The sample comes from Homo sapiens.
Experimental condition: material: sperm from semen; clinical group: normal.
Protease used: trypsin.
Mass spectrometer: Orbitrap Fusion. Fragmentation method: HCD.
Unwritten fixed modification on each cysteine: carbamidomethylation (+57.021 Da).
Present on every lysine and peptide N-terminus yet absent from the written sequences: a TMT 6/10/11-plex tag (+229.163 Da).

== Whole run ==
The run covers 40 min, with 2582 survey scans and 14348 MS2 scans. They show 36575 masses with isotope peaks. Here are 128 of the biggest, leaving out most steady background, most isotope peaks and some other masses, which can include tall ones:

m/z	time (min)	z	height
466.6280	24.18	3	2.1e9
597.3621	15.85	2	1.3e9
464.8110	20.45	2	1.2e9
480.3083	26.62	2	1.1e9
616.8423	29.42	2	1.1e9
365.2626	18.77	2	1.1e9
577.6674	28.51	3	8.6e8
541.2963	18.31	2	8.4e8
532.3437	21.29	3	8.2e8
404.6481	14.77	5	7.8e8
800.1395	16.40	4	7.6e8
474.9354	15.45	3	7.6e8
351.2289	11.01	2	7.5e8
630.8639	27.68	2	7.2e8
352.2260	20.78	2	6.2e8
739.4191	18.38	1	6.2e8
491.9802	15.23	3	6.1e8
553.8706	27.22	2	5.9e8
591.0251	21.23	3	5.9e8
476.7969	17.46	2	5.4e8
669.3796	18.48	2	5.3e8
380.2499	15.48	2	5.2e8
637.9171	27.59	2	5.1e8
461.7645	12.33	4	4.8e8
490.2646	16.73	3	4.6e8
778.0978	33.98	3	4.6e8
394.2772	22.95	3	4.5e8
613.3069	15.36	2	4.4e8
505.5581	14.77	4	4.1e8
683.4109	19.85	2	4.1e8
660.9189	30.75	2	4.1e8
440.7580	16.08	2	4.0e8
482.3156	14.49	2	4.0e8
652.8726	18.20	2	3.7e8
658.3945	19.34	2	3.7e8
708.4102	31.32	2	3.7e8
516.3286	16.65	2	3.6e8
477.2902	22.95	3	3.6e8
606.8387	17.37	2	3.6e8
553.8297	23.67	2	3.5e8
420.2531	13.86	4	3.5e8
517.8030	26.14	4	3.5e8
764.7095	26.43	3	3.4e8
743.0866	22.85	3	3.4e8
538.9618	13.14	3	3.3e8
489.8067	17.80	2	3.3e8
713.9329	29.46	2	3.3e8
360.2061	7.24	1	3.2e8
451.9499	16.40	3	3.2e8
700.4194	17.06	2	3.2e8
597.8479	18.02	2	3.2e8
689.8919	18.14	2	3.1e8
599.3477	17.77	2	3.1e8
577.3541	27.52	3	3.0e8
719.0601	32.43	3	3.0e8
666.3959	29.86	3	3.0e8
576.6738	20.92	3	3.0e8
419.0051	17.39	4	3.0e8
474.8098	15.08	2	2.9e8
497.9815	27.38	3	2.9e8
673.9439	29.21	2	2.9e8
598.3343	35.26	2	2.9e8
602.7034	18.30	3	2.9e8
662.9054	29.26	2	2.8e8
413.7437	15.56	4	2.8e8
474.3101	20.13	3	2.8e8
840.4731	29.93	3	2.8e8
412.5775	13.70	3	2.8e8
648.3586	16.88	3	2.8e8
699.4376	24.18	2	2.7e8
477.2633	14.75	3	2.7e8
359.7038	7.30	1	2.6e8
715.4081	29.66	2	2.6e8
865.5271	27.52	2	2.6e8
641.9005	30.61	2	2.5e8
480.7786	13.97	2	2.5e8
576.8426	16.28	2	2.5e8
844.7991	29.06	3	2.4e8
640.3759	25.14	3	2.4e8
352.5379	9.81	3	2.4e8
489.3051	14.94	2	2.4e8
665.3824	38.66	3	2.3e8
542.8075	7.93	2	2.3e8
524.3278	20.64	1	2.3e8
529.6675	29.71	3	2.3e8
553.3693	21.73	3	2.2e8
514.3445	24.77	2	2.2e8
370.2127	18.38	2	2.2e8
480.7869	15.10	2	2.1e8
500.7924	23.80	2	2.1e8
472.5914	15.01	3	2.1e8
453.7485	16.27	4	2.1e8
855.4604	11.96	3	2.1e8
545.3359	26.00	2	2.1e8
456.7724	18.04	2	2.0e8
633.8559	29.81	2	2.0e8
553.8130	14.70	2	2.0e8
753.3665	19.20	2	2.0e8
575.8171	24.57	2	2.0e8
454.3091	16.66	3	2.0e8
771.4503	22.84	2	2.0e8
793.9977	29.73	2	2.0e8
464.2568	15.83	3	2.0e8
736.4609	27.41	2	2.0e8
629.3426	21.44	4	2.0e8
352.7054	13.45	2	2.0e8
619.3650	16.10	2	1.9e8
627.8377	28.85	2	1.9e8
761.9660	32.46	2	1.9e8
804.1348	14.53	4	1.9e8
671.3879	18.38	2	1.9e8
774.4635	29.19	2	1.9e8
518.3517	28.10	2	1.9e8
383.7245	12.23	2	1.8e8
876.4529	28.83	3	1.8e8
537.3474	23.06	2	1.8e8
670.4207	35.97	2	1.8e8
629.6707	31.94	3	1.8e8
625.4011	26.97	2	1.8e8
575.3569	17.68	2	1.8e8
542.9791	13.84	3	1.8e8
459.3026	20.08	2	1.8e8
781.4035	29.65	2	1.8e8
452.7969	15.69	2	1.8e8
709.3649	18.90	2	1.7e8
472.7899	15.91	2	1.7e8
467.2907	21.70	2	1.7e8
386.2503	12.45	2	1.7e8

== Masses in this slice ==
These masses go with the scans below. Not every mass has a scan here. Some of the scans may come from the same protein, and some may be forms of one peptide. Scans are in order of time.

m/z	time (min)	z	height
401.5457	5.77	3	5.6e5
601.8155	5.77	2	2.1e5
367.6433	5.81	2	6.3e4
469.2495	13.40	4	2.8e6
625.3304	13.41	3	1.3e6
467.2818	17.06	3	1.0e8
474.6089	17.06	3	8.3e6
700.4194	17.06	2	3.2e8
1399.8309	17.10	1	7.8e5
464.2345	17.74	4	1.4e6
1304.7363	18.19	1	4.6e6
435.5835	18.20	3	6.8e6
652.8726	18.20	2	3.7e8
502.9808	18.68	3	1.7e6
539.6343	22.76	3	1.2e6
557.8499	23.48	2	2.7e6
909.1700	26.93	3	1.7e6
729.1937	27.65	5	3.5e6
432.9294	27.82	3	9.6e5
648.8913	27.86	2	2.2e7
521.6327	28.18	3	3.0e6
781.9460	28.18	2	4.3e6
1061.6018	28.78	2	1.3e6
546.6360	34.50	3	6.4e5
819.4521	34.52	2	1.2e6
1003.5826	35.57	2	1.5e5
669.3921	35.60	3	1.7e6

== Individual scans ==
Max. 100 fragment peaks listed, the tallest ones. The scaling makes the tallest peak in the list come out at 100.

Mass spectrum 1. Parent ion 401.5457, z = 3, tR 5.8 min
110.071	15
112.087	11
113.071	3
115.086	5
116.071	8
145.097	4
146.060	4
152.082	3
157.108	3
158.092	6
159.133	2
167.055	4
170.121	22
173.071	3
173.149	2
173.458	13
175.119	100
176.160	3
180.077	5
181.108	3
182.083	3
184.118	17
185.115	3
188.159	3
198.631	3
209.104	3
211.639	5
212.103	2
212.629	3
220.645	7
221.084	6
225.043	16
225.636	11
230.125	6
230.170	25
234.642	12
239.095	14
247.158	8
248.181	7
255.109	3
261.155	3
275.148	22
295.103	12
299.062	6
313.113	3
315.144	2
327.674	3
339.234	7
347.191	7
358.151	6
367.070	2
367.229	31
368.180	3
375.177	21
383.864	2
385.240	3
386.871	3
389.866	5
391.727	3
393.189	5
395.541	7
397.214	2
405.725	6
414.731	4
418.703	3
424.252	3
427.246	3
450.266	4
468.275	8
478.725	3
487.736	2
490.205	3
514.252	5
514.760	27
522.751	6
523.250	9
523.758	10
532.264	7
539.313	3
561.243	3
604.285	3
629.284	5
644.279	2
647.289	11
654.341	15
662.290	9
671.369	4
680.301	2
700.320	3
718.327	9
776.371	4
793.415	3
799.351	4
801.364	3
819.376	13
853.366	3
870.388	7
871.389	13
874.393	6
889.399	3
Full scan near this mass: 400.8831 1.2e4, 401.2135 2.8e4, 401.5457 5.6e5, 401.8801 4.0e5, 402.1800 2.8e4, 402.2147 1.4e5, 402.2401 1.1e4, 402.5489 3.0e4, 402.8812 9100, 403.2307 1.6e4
Shortlist:
1) HTADRW(+31.99)R (fairly confident, 90%)
From: Heat shock protein beta-1 (HSPB1, P04792)
Marked peaks: {"110.071": "immonium H", "112.087": "immonium R-NH3", "157.108": "y1-H2O", "158.092": "y1-NH3", "175.119": "y1", "184.118": "b1++", "225.636": "b2-H2O++", "230.170": "intact tag", "234.642": "b2++", "261.155": "b3-H2O++", "275.148": "y3++", "327.674": "b4++", "339.234": "a1", "367.229": "b1", "368.180": "y5++", "375.177": "y2-H2O", "393.189": "y2", "395.541": "prec-H2O+++", "397.214": "b5-NH3++", "405.725": "b5++", "418.703": "y6++", "450.266": "b2-H2O", "468.275": "b2", "490.205": "internal DRW(+31.99)", "514.760": "b6++", "532.264": "y3-NH3", "539.313": "b3", "561.243": "internal ADRW(+31.99)", "647.289": "y4-NH3", "654.341": "b4", "718.327": "y5-NH3", "793.415": "b5-NH3", "819.376": "y6-NH3"}

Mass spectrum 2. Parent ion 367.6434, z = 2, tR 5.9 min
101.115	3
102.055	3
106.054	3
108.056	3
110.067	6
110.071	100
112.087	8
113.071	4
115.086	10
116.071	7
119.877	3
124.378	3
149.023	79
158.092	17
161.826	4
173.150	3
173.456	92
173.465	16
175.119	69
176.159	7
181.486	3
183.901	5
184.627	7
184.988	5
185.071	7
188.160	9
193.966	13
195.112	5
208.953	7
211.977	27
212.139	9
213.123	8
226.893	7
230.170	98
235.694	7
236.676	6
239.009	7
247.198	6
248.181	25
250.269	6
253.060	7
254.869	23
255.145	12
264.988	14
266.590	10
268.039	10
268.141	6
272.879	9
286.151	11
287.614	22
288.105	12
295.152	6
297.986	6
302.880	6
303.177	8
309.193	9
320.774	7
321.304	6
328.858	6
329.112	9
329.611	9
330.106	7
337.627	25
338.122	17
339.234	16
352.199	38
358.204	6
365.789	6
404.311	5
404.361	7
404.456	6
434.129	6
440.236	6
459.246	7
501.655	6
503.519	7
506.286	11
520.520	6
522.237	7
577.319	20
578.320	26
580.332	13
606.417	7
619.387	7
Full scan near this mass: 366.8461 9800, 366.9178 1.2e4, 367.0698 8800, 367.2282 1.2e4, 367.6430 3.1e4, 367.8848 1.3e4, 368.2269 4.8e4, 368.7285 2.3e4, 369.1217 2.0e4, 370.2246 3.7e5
Shortlist: unidentified

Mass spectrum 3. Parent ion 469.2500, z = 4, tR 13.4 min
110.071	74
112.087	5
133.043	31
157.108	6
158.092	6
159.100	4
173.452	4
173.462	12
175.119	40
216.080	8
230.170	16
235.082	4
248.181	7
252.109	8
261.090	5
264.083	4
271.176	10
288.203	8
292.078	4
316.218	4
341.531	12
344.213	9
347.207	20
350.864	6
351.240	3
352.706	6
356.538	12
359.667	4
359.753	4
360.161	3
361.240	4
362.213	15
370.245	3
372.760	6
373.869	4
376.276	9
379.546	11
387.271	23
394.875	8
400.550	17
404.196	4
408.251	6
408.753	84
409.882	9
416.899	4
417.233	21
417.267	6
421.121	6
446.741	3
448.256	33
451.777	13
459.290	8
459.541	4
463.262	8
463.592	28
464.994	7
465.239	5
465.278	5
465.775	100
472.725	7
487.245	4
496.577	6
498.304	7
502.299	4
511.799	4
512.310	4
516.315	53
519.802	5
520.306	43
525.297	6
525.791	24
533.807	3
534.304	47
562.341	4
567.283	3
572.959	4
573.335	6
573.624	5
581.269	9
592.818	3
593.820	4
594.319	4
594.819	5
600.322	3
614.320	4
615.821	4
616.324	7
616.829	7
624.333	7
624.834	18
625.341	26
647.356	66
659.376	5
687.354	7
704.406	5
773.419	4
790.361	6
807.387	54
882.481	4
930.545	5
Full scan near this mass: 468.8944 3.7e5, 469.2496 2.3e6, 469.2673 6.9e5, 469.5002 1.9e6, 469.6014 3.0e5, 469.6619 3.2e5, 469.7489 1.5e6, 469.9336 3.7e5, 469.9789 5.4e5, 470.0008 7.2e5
Shortlist:
1) NKDNHCMEVIR (confident, 99%)
From: Zinc-regulated GTPase metalloprotein activator 1A (ZNG1A, Q9BRT8) (or a close relative)
Marked peaks: {"110.071": "immonium H", "112.087": "immonium R-NH3", "133.043": "immonium C(cam)", "157.108": "y1-H2O", "158.092": "y1-NH3", "175.119": "y1", "230.170": "intact tag", "252.109": "internal NH", "261.090": "internal ME", "264.083": "internal CM-CO", "271.176": "y2-NH3", "288.203": "y2", "292.078": "internal CM", "316.218": "a1", "344.213": "b1", "351.240": "b2++", "356.538": "b5+++", "360.161": "internal MEV", "370.245": "y3-NH3", "387.271": "y3", "404.196": "y6++", "408.753": "b3++", "409.882": "b6+++", "421.121": "internal CME", "464.994": "prec-NH3++++", "465.775": "b4++", "472.725": "y7++", "496.577": "b8+++", "498.304": "y4-H2O", "516.315": "y4", "525.297": "b5-H2O++", "525.791": "b5-NH3++", "534.304": "b5++", "614.320": "b6++", "647.356": "y5", "790.361": "y6-NH3", "807.387": "y6", "930.545": "b4"}

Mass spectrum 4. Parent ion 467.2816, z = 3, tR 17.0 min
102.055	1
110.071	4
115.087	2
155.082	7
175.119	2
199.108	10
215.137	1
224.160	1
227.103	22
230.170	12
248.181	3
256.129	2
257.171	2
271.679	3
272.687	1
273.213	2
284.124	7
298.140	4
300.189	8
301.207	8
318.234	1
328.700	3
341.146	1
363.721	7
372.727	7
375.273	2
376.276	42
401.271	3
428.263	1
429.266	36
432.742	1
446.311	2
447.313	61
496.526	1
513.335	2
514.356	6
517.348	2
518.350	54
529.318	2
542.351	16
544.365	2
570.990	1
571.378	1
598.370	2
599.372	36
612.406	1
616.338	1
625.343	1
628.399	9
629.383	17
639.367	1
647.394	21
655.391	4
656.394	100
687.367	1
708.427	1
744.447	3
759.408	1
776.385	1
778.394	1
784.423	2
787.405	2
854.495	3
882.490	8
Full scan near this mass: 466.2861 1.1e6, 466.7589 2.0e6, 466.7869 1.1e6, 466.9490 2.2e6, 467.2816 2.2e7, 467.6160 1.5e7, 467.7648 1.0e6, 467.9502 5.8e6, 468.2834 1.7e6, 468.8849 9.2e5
Shortlist:
1) AQLGGPEAAK (confident, 99%)
From: Heat shock protein beta-1 (HSPB1, P04792)
Marked peaks: {"102.055": "immonium E", "155.082": "internal GP", "199.108": "internal PE-CO", "224.160": "y2++", "227.103": "internal PE", "230.170": "intact tag", "273.213": "a1", "284.124": "internal GPE", "298.140": "internal PEA", "301.207": "b1", "341.146": "internal GGPE", "363.721": "y5-H2O++", "372.727": "y5++", "376.276": "y1", "401.271": "a2", "429.266": "b2", "447.313": "y2", "514.356": "a3", "518.350": "y3", "542.351": "b3", "571.378": "a4", "599.372": "b4", "628.399": "a5", "629.383": "y4-H2O", "639.367": "b5-NH3", "647.394": "y4", "656.394": "b5", "744.447": "y5", "854.495": "a7", "882.490": "b7"}

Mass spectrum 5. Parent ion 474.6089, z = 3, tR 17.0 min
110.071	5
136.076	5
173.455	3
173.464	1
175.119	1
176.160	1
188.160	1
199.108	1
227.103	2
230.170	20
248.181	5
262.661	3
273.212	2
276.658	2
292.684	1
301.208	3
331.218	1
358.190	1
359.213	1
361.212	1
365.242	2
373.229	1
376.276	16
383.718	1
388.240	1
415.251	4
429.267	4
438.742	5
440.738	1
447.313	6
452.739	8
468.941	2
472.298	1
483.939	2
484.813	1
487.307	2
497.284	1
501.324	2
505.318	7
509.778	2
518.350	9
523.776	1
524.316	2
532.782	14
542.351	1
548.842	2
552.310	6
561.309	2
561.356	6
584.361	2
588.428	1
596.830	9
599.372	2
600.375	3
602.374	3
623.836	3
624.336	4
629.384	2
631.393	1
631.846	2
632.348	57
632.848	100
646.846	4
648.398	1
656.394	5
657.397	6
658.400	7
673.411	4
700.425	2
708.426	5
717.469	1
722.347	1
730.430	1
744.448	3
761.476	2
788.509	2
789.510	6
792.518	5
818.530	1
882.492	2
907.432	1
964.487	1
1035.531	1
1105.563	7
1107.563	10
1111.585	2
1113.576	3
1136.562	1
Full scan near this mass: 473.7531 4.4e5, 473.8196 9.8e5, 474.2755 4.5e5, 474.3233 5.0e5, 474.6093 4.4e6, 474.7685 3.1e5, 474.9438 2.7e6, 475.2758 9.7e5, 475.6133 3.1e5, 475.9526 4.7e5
Shortlist:
1) AQLGGPEAAK + a sodium ion in place of a proton (+21.982 Da) (site open) (tentative, 40%)
2) none of these (tentative, 60%)
From: Heat shock protein beta-1 (HSPB1, P04792), if the peptide is right
Marked peaks: {"230.170": "intact tag", "273.212": "a1", "301.208": "b1", "376.276": "y1", "383.718": "y5++", "429.267": "b2", "440.738": "y7++", "447.313": "y2", "497.284": "y8++", "501.324": "y3-NH3", "518.350": "y3", "542.351": "b3", "552.310": "y9-H2O++", "561.309": "y9++", "599.372": "b4", "656.394": "b5"}

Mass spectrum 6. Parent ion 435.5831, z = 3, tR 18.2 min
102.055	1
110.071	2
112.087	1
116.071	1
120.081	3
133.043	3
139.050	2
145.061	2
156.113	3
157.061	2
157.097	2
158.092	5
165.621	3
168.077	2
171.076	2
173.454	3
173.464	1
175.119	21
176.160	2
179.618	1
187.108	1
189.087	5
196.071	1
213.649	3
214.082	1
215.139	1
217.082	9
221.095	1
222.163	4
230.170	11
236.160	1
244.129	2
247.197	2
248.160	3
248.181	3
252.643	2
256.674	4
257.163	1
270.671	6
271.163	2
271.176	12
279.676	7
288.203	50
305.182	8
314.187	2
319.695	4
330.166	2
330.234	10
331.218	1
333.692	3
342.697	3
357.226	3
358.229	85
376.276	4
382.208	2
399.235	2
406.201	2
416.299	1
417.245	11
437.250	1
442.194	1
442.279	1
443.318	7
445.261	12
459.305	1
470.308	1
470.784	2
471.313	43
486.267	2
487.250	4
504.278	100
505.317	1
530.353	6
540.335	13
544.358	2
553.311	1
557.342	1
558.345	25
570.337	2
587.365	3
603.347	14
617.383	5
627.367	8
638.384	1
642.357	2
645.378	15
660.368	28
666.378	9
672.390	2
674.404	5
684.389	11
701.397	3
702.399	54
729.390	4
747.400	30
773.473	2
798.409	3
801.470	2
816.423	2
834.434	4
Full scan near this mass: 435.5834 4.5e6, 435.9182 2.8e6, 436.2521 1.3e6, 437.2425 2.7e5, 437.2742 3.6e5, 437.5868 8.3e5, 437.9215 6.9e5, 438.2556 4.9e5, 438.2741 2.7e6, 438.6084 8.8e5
Shortlist:
1) QLSSGVSEIR (confident, 99%)
From: Heat shock protein beta-1 (HSPB1, P04792)
Marked peaks: {"102.055": "immonium E", "112.087": "immonium R-NH3", "145.061": "internal SG", "157.097": "internal GV", "158.092": "y1-NH3", "175.119": "y1", "187.108": "internal VS", "189.087": "internal SE-CO", "217.082": "internal SE", "230.170": "intact tag", "244.129": "y4-NH3++", "252.643": "y4++", "271.176": "y2-NH3", "288.203": "y2", "330.166": "internal SEI", "330.234": "a1", "358.229": "b1", "399.235": "y3-H2O", "417.245": "y3", "443.318": "a2", "471.313": "b2", "486.267": "y4-H2O", "487.250": "y4-NH3", "504.278": "y4", "530.353": "a3", "540.335": "b3-H2O", "558.345": "b3", "603.347": "y5", "617.383": "a4", "627.367": "b4-H2O", "642.357": "y6-H2O", "645.378": "b4", "660.368": "y6", "674.404": "a5", "684.389": "b5-H2O", "702.399": "b5", "729.390": "y7-H2O", "747.400": "y7", "773.473": "a6", "801.470": "b6", "816.423": "y8-H2O", "834.434": "y8"}

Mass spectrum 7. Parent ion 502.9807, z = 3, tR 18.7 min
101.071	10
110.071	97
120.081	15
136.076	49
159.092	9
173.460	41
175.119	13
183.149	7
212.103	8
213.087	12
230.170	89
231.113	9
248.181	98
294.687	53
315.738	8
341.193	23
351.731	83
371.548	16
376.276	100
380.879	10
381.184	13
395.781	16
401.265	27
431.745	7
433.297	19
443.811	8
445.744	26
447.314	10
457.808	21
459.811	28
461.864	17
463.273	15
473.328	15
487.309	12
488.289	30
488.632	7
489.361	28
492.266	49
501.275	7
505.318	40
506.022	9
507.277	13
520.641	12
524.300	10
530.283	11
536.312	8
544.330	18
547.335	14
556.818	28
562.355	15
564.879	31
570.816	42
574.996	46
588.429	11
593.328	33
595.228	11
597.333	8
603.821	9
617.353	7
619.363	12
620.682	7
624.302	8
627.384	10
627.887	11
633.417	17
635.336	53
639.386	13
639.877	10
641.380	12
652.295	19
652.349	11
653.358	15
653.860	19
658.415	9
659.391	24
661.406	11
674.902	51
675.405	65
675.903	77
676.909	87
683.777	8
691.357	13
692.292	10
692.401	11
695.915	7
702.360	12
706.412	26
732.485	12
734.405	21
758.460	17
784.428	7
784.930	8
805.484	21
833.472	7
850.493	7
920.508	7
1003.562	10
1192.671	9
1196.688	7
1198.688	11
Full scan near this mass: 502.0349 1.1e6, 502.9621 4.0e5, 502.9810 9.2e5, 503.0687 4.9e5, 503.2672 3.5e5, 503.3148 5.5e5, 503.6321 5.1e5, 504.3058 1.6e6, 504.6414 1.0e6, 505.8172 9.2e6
Shortlist:
1) KDVLCGK (fairly confident, 90%)
From: Disintegrin and metalloproteinase domain-containing protein 18 (ADAM18, Q9Y3Q7)
Marked peaks: {"230.170": "intact tag", "351.731": "b2++", "376.276": "y1", "401.265": "b3++", "433.297": "y2", "457.808": "b4++", "593.328": "y3", "706.412": "y4", "805.484": "y5", "920.508": "y6"}

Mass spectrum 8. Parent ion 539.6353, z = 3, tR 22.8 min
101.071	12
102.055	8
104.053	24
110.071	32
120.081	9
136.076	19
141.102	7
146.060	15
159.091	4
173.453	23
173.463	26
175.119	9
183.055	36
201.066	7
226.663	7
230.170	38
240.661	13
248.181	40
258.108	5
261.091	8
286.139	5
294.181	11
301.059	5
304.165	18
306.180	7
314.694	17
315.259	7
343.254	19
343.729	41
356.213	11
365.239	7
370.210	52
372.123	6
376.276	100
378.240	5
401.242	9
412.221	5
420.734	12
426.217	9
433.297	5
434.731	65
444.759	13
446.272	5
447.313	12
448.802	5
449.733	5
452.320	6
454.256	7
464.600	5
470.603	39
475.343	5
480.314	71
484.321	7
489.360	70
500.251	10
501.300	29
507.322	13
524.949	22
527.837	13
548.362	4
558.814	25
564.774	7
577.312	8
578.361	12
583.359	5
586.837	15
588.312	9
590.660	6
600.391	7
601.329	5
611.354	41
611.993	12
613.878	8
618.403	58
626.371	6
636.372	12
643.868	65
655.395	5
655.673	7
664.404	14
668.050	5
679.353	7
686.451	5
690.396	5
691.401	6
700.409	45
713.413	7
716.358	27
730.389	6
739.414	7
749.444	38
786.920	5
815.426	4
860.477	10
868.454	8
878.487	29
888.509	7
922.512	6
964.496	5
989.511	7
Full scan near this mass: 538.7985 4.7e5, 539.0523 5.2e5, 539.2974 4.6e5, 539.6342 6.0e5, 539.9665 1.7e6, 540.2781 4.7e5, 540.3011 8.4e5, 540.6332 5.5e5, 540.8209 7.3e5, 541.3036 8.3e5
Shortlist:
1) IHMQEMELK (confident, 99%)
From: RalBP1-associated Eps domain-containing protein 1 (REPS1, Q96D71)
Marked peaks: {"101.071": "immonium Q", "102.055": "immonium E", "104.053": "immonium M", "110.071": "immonium H", "230.170": "intact tag", "240.661": "b2++", "258.108": "internal QE", "261.091": "internal EM", "306.180": "b3++", "315.259": "a1", "343.254": "b1", "370.210": "b4++", "376.276": "y1", "426.217": "b5-NH3++", "434.731": "b5++", "452.320": "a2", "480.314": "b2", "489.360": "y2", "500.251": "b6++", "564.774": "b7++", "583.359": "a3", "600.391": "y3-H2O", "611.354": "b3", "618.403": "y3", "739.414": "b4", "749.444": "y4", "860.477": "y5-H2O", "868.454": "b5", "878.487": "y5", "989.511": "y6-NH3"}

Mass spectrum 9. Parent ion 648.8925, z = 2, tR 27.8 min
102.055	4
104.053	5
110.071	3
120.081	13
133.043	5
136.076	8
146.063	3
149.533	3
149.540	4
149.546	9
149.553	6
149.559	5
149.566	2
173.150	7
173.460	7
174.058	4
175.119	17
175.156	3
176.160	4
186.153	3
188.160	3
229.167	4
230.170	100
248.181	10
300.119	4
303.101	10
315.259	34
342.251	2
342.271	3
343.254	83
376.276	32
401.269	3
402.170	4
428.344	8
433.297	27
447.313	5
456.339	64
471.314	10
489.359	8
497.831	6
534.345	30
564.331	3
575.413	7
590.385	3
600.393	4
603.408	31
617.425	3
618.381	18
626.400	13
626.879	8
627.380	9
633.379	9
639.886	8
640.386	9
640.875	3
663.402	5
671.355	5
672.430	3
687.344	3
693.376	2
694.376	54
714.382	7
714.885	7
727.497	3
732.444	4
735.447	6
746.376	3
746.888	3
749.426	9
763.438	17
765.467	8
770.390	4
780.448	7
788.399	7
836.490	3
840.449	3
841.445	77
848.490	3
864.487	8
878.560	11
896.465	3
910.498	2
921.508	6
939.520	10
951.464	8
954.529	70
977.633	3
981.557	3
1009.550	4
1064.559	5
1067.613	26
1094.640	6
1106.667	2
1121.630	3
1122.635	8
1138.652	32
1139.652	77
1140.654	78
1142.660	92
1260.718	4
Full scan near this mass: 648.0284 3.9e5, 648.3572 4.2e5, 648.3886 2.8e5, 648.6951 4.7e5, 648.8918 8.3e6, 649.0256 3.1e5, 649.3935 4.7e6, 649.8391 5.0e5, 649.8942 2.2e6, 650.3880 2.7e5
Shortlist:
1) LLFCTGK (leaning, 65%)
2) LIFCTGK (doubtful, 35%)
From: 2-oxoglutarate dehydrogenase complex component E1 (OGDH, Q02218) (or a close relative)
Marked peaks for the first candidate: {"120.081": "immonium F", "133.043": "immonium C(cam)", "230.170": "intact tag", "315.259": "a1", "343.254": "b1", "376.276": "y1", "428.344": "a2", "433.297": "y2", "456.339": "b2", "534.345": "y3", "575.413": "a3", "603.408": "b3", "639.886": "prec-H2O++", "640.386": "prec-H2O++ M+1", "694.376": "y4", "735.447": "a4", "763.438": "b4", "836.490": "a5", "841.445": "y5", "864.487": "b5", "921.508": "b6", "954.529": "y6"}
Likely co-fragmented peptide: SPASDTYIVFGEAK/3 at m/z 648.36, with y2 447.313, y4 633.379, y5 780.448, b6 788.399, b7 951.464

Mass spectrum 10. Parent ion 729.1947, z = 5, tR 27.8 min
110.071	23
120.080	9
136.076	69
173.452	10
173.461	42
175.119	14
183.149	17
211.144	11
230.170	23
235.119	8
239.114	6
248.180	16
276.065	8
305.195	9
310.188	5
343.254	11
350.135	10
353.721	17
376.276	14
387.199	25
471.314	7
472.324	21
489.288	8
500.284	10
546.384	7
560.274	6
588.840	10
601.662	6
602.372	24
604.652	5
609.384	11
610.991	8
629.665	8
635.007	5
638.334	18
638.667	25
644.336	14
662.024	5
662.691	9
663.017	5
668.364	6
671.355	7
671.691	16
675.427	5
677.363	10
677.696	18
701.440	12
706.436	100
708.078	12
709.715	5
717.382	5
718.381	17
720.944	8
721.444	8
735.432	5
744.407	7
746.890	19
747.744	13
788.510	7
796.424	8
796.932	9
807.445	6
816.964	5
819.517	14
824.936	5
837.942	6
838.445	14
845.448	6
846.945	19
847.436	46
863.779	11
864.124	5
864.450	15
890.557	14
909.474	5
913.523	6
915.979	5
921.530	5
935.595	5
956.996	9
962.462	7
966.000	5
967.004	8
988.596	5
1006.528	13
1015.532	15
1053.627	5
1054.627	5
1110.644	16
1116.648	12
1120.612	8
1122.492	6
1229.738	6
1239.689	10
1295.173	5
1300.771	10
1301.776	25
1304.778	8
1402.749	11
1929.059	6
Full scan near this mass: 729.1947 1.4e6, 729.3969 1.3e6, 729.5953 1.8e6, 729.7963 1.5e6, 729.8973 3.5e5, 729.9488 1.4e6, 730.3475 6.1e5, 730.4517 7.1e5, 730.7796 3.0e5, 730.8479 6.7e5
Shortlist: unidentified

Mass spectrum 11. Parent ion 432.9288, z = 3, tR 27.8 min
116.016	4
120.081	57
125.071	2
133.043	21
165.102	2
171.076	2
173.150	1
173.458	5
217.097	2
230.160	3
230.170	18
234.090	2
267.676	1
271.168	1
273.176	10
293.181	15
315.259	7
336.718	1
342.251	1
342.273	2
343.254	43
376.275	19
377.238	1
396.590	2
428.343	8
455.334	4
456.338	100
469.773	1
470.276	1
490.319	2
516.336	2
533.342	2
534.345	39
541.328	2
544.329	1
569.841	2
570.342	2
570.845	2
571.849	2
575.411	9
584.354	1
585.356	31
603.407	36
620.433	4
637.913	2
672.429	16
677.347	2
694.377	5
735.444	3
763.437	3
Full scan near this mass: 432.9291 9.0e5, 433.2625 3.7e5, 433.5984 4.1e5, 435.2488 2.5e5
Shortlist:
1) LLFCTGK (leaning, 65%)
2) LIFCTGK (doubtful, 35%)
From: 2-oxoglutarate dehydrogenase complex component E1 (OGDH, Q02218) (or a close relative)
Marked peaks for the first candidate: {"120.081": "immonium F", "133.043": "immonium C(cam)", "230.170": "intact tag", "267.676": "y3++", "315.259": "a1", "343.254": "b1", "376.275": "y1", "428.343": "a2", "456.338": "b2", "516.336": "y3-H2O", "534.345": "y3", "575.411": "a3", "603.407": "b3", "677.347": "y4-NH3", "694.377": "y4", "735.444": "a4", "763.437": "b4"}

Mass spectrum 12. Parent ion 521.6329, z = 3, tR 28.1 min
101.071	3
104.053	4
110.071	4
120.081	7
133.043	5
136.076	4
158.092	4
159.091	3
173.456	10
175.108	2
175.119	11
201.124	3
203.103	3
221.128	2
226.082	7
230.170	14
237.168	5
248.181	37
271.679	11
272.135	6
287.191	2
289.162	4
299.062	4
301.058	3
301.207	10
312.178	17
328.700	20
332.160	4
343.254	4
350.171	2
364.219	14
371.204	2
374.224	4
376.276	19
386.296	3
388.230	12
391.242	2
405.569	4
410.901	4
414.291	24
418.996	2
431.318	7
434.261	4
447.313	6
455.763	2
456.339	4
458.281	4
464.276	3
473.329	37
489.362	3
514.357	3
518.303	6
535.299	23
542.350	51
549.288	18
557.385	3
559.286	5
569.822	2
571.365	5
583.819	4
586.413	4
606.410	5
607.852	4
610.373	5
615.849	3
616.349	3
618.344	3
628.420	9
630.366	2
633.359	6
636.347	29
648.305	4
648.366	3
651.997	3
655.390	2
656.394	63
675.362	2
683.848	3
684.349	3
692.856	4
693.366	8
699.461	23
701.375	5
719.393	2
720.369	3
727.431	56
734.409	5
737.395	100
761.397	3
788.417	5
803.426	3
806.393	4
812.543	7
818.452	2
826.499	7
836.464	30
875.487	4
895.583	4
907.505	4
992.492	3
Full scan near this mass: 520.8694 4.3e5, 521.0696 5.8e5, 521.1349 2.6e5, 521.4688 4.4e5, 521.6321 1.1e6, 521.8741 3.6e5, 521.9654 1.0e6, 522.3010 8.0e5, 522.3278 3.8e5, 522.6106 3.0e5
Shortlist:
1) ALQNAVTTFVNR (confident, 99%)
From: Hepatocyte growth factor-regulated tyrosine kinase substrate (HGS, O14964)
Marked peaks: {"101.071": "immonium Q", "120.081": "immonium F", "158.092": "y1-NH3", "175.108": "internal TT-CO", "175.119": "y1", "201.124": "internal VT", "203.103": "internal TT", "230.170": "intact tag", "272.135": "y2-NH3", "289.162": "y2", "301.207": "b1", "332.160": "internal TTF-H2O", "350.171": "internal TTF", "371.204": "y3-NH3", "386.296": "a2", "388.230": "y3", "414.291": "b2", "514.357": "a3", "535.299": "y4", "542.350": "b3", "636.347": "y5", "656.394": "b4", "720.369": "y6-NH3", "727.431": "b5", "737.395": "y6", "818.452": "y7-H2O", "826.499": "b6", "836.464": "y7", "907.505": "y8"}

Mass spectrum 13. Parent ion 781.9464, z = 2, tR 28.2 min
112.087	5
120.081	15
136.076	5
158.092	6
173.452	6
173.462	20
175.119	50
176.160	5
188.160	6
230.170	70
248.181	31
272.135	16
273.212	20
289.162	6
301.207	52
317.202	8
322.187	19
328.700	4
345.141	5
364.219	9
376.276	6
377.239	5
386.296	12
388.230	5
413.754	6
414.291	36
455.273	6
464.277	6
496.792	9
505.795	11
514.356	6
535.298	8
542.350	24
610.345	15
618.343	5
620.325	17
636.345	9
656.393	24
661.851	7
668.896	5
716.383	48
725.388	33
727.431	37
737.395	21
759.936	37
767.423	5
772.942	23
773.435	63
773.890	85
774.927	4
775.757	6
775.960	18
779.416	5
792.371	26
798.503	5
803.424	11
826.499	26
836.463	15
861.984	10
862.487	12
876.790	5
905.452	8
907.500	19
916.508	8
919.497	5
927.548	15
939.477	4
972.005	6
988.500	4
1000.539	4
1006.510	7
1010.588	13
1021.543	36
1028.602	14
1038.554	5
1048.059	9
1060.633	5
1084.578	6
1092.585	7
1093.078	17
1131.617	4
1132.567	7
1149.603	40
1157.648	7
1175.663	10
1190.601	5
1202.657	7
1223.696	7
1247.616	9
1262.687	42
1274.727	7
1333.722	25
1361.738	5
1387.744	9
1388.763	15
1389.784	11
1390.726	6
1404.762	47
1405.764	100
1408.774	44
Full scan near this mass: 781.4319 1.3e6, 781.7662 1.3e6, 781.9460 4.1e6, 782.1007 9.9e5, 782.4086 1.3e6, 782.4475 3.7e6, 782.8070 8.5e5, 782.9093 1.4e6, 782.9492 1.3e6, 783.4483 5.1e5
Same neutral mass as scan 12, in a different charge state and at about the same time. The peaks in common include scan 12's y1, y2, y3, y4, y5, y6, y7 and y8.
Shortlist:
1) ALQNAVTTFVNR (confident, 99%)
From: Hepatocyte growth factor-regulated tyrosine kinase substrate (HGS, O14964)
Marked peaks: {"112.087": "immonium R-NH3", "120.081": "immonium F", "158.092": "y1-NH3", "175.119": "y1", "230.170": "intact tag", "272.135": "y2-NH3", "273.212": "a1", "289.162": "y2", "301.207": "b1", "386.296": "a2", "388.230": "y3", "414.291": "b2", "514.356": "a3", "535.298": "y4", "542.350": "b3", "636.345": "y5", "656.393": "b4", "727.431": "b5", "737.395": "y6", "772.942": "prec-H2O++", "773.435": "prec-NH3++", "798.503": "a6", "826.499": "b6", "836.463": "y7", "907.500": "y8", "927.548": "b7", "1010.588": "b8-H2O", "1021.543": "y9", "1028.602": "b8", "1132.567": "y10-NH3", "1149.603": "y10", "1157.648": "b9-H2O", "1175.663": "b9", "1262.687": "y11", "1274.727": "b10", "1388.763": "b11"}

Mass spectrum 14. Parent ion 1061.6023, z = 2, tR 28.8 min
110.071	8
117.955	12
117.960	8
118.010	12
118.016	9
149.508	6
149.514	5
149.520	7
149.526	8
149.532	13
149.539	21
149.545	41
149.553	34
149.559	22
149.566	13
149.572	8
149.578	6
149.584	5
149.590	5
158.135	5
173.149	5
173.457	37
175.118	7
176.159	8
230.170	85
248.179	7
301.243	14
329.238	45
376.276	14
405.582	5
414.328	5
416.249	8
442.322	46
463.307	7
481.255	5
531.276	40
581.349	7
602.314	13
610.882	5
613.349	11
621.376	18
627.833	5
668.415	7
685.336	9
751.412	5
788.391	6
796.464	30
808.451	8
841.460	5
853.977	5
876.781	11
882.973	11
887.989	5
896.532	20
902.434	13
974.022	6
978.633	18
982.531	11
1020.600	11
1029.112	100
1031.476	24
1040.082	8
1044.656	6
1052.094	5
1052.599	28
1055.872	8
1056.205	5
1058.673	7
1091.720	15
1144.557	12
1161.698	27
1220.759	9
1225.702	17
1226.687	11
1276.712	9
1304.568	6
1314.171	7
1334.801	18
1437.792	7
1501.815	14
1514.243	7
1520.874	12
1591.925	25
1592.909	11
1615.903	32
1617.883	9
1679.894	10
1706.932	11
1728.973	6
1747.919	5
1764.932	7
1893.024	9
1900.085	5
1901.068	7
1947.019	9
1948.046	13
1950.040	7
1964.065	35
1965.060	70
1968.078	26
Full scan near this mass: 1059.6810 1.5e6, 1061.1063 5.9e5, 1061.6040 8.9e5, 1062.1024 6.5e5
Shortlist:
1) WDAWNELKGTSK (confident, 99%)
From: Acyl-CoA-binding protein (DBI, P07108)
Marked peaks: {"230.170": "intact tag", "376.276": "y1", "416.249": "b1", "463.307": "y2", "531.276": "b2", "602.314": "b3", "610.882": "y7++", "621.376": "y4", "751.412": "b8++", "788.391": "b4", "796.464": "y10++", "853.977": "y11++", "902.434": "b5", "978.633": "y5", "1031.476": "b6", "1052.599": "prec-H2O++", "1091.720": "y6", "1144.557": "b7", "1220.759": "y7", "1334.801": "y8", "1501.815": "b8", "1520.874": "y9", "1591.925": "y10", "1706.932": "y11"}

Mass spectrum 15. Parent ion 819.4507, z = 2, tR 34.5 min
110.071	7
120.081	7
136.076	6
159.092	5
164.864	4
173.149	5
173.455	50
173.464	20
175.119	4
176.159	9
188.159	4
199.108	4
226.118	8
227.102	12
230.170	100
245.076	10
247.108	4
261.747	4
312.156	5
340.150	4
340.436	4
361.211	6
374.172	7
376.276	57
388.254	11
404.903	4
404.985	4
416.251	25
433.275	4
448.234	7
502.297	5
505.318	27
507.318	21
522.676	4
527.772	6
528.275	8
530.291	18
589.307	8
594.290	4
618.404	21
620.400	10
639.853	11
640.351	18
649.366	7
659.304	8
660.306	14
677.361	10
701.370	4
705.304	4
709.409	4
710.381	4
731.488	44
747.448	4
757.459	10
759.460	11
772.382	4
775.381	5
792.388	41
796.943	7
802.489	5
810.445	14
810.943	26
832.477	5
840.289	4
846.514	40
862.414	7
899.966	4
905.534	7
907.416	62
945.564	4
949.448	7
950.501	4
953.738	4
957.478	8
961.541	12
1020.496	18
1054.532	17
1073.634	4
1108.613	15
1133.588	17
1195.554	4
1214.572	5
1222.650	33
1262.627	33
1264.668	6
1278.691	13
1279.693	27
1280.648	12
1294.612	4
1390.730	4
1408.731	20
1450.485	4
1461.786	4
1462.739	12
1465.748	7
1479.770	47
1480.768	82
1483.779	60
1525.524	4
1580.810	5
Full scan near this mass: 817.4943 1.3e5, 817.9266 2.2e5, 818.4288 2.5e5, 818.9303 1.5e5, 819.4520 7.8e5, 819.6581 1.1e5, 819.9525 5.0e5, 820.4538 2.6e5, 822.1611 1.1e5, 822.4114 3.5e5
Shortlist:
1) WNFDDLLEK (confident, 99%)
From: Developmentally-regulated GTP-binding protein 1 (DRG1, Q9Y295)
Marked peaks: {"120.081": "immonium F", "159.092": "immonium W", "230.170": "intact tag", "376.276": "y1", "388.254": "a1", "416.251": "b1", "502.297": "a2", "505.318": "y2", "530.291": "b2", "618.404": "y3", "649.366": "a3", "677.361": "b3", "731.488": "y4", "792.388": "b4", "810.445": "prec-H2O++", "810.943": "prec-NH3++", "846.514": "y5", "907.416": "b5", "961.541": "y6", "1020.496": "b6", "1108.613": "y7", "1133.588": "b7", "1222.650": "y8", "1262.627": "b8"}

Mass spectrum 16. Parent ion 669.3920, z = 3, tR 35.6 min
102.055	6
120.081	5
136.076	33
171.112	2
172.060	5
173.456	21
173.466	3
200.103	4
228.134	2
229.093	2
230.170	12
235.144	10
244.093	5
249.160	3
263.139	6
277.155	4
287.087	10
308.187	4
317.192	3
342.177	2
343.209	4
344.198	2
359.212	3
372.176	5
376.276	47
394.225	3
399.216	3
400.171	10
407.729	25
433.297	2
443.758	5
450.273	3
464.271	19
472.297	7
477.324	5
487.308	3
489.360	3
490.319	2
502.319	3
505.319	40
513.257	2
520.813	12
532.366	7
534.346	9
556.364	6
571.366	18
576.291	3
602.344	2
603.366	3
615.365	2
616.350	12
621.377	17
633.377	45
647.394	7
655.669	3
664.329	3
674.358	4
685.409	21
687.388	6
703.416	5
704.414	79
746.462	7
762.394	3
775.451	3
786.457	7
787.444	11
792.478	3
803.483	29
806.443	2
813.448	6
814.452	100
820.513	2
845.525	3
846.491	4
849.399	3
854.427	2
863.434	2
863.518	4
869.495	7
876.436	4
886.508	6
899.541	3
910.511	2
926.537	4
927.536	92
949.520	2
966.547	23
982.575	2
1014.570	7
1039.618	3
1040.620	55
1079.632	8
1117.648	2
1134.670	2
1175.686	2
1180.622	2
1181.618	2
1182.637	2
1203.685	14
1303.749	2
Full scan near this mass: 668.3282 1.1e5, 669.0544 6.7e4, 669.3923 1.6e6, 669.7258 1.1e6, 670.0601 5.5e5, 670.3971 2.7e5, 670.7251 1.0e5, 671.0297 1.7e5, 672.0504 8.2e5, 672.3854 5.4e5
Shortlist:
1) ELVNEIIYVAQEK (confident, 99%)
From: Very large A-kinase anchor protein (CRYBG3, Q68DQ2)
Marked peaks: {"102.055": "immonium E", "136.076": "immonium Y", "171.112": "internal VA", "200.103": "internal AQ", "230.170": "intact tag", "235.144": "internal YV-CO", "244.093": "internal NE", "249.160": "internal IY-CO", "263.139": "internal YV", "277.155": "internal IY", "308.187": "y3-H2O++", "317.192": "y3++", "344.198": "y4-NH3++", "359.212": "b1", "376.276": "y1", "472.297": "b2", "487.308": "y2-H2O", "505.319": "y2", "571.366": "b3", "615.365": "y3-H2O", "616.350": "y3-NH3", "633.377": "y3", "685.409": "b4", "687.388": "y4-NH3", "704.414": "y4", "786.457": "y5-NH3", "803.483": "y5", "814.452": "b5", "899.541": "a6", "910.511": "b6-NH3", "927.536": "b6", "949.520": "y6-NH3", "966.547": "y6", "1040.620": "b7", "1079.632": "y7", "1175.686": "y8-NH3", "1203.685": "b8", "1303.749": "y9-H2O"}

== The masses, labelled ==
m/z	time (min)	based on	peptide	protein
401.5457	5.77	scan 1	HTADRW(+31.99)R	HSPB1
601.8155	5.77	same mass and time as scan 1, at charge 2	HTADRW(+31.99)R	HSPB1
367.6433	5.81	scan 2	unlabelled	-
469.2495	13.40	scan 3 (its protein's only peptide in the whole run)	NKDNHCMEVIR	ZNG1A (or a close relative) (rests on one peptide)
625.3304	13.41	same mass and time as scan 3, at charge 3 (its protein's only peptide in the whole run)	NKDNHCMEVIR	ZNG1A (or a close relative) (rests on one peptide)
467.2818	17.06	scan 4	AQLGGPEAAK	HSPB1
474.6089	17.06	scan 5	AQLGGPEAAK with a sodium ion in place of a proton (+21.982 Da) (unlocalised) (only a guess)	HSPB1, if the peptide is right
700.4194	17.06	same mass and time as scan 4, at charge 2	AQLGGPEAAK	HSPB1
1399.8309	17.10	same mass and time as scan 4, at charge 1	AQLGGPEAAK	HSPB1
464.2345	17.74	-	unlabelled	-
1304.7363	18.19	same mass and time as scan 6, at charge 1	QLSSGVSEIR	HSPB1
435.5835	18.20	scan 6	QLSSGVSEIR	HSPB1
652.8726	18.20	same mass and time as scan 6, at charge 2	QLSSGVSEIR	HSPB1
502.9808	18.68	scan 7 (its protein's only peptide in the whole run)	KDVLCGK	ADAM18 (rests on one peptide)
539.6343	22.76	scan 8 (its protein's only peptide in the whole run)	IHMQEMELK	REPS1 (rests on one peptide)
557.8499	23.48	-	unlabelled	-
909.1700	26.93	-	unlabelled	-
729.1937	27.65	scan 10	unlabelled	-
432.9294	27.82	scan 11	LLFCTGK (I or L uncertain)	OGDH (or a close relative)
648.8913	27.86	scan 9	LLFCTGK (I or L uncertain)	OGDH (or a close relative)
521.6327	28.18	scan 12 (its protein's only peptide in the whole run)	ALQNAVTTFVNR	HGS (rests on one peptide)
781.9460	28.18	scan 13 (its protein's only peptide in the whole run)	ALQNAVTTFVNR	HGS (rests on one peptide)
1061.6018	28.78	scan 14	WDAWNELKGTSK	DBI
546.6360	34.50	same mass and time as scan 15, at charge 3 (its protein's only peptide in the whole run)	WNFDDLLEK	DRG1 (rests on one peptide)
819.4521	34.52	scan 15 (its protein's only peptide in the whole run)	WNFDDLLEK	DRG1 (rests on one peptide)
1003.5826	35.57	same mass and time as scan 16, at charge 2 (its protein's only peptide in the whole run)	ELVNEIIYVAQEK	CRYBG3 (rests on one peptide)
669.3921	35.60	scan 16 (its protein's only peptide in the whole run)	ELVNEIIYVAQEK	CRYBG3 (rests on one peptide)

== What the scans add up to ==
- Scans 1, 4 and 6: 3 peptides of Heat shock protein beta-1 (HSPB1, P04792). These scans cover residues 80-96 and 189-198 of its 205 residues. Scan 5 may belong here too.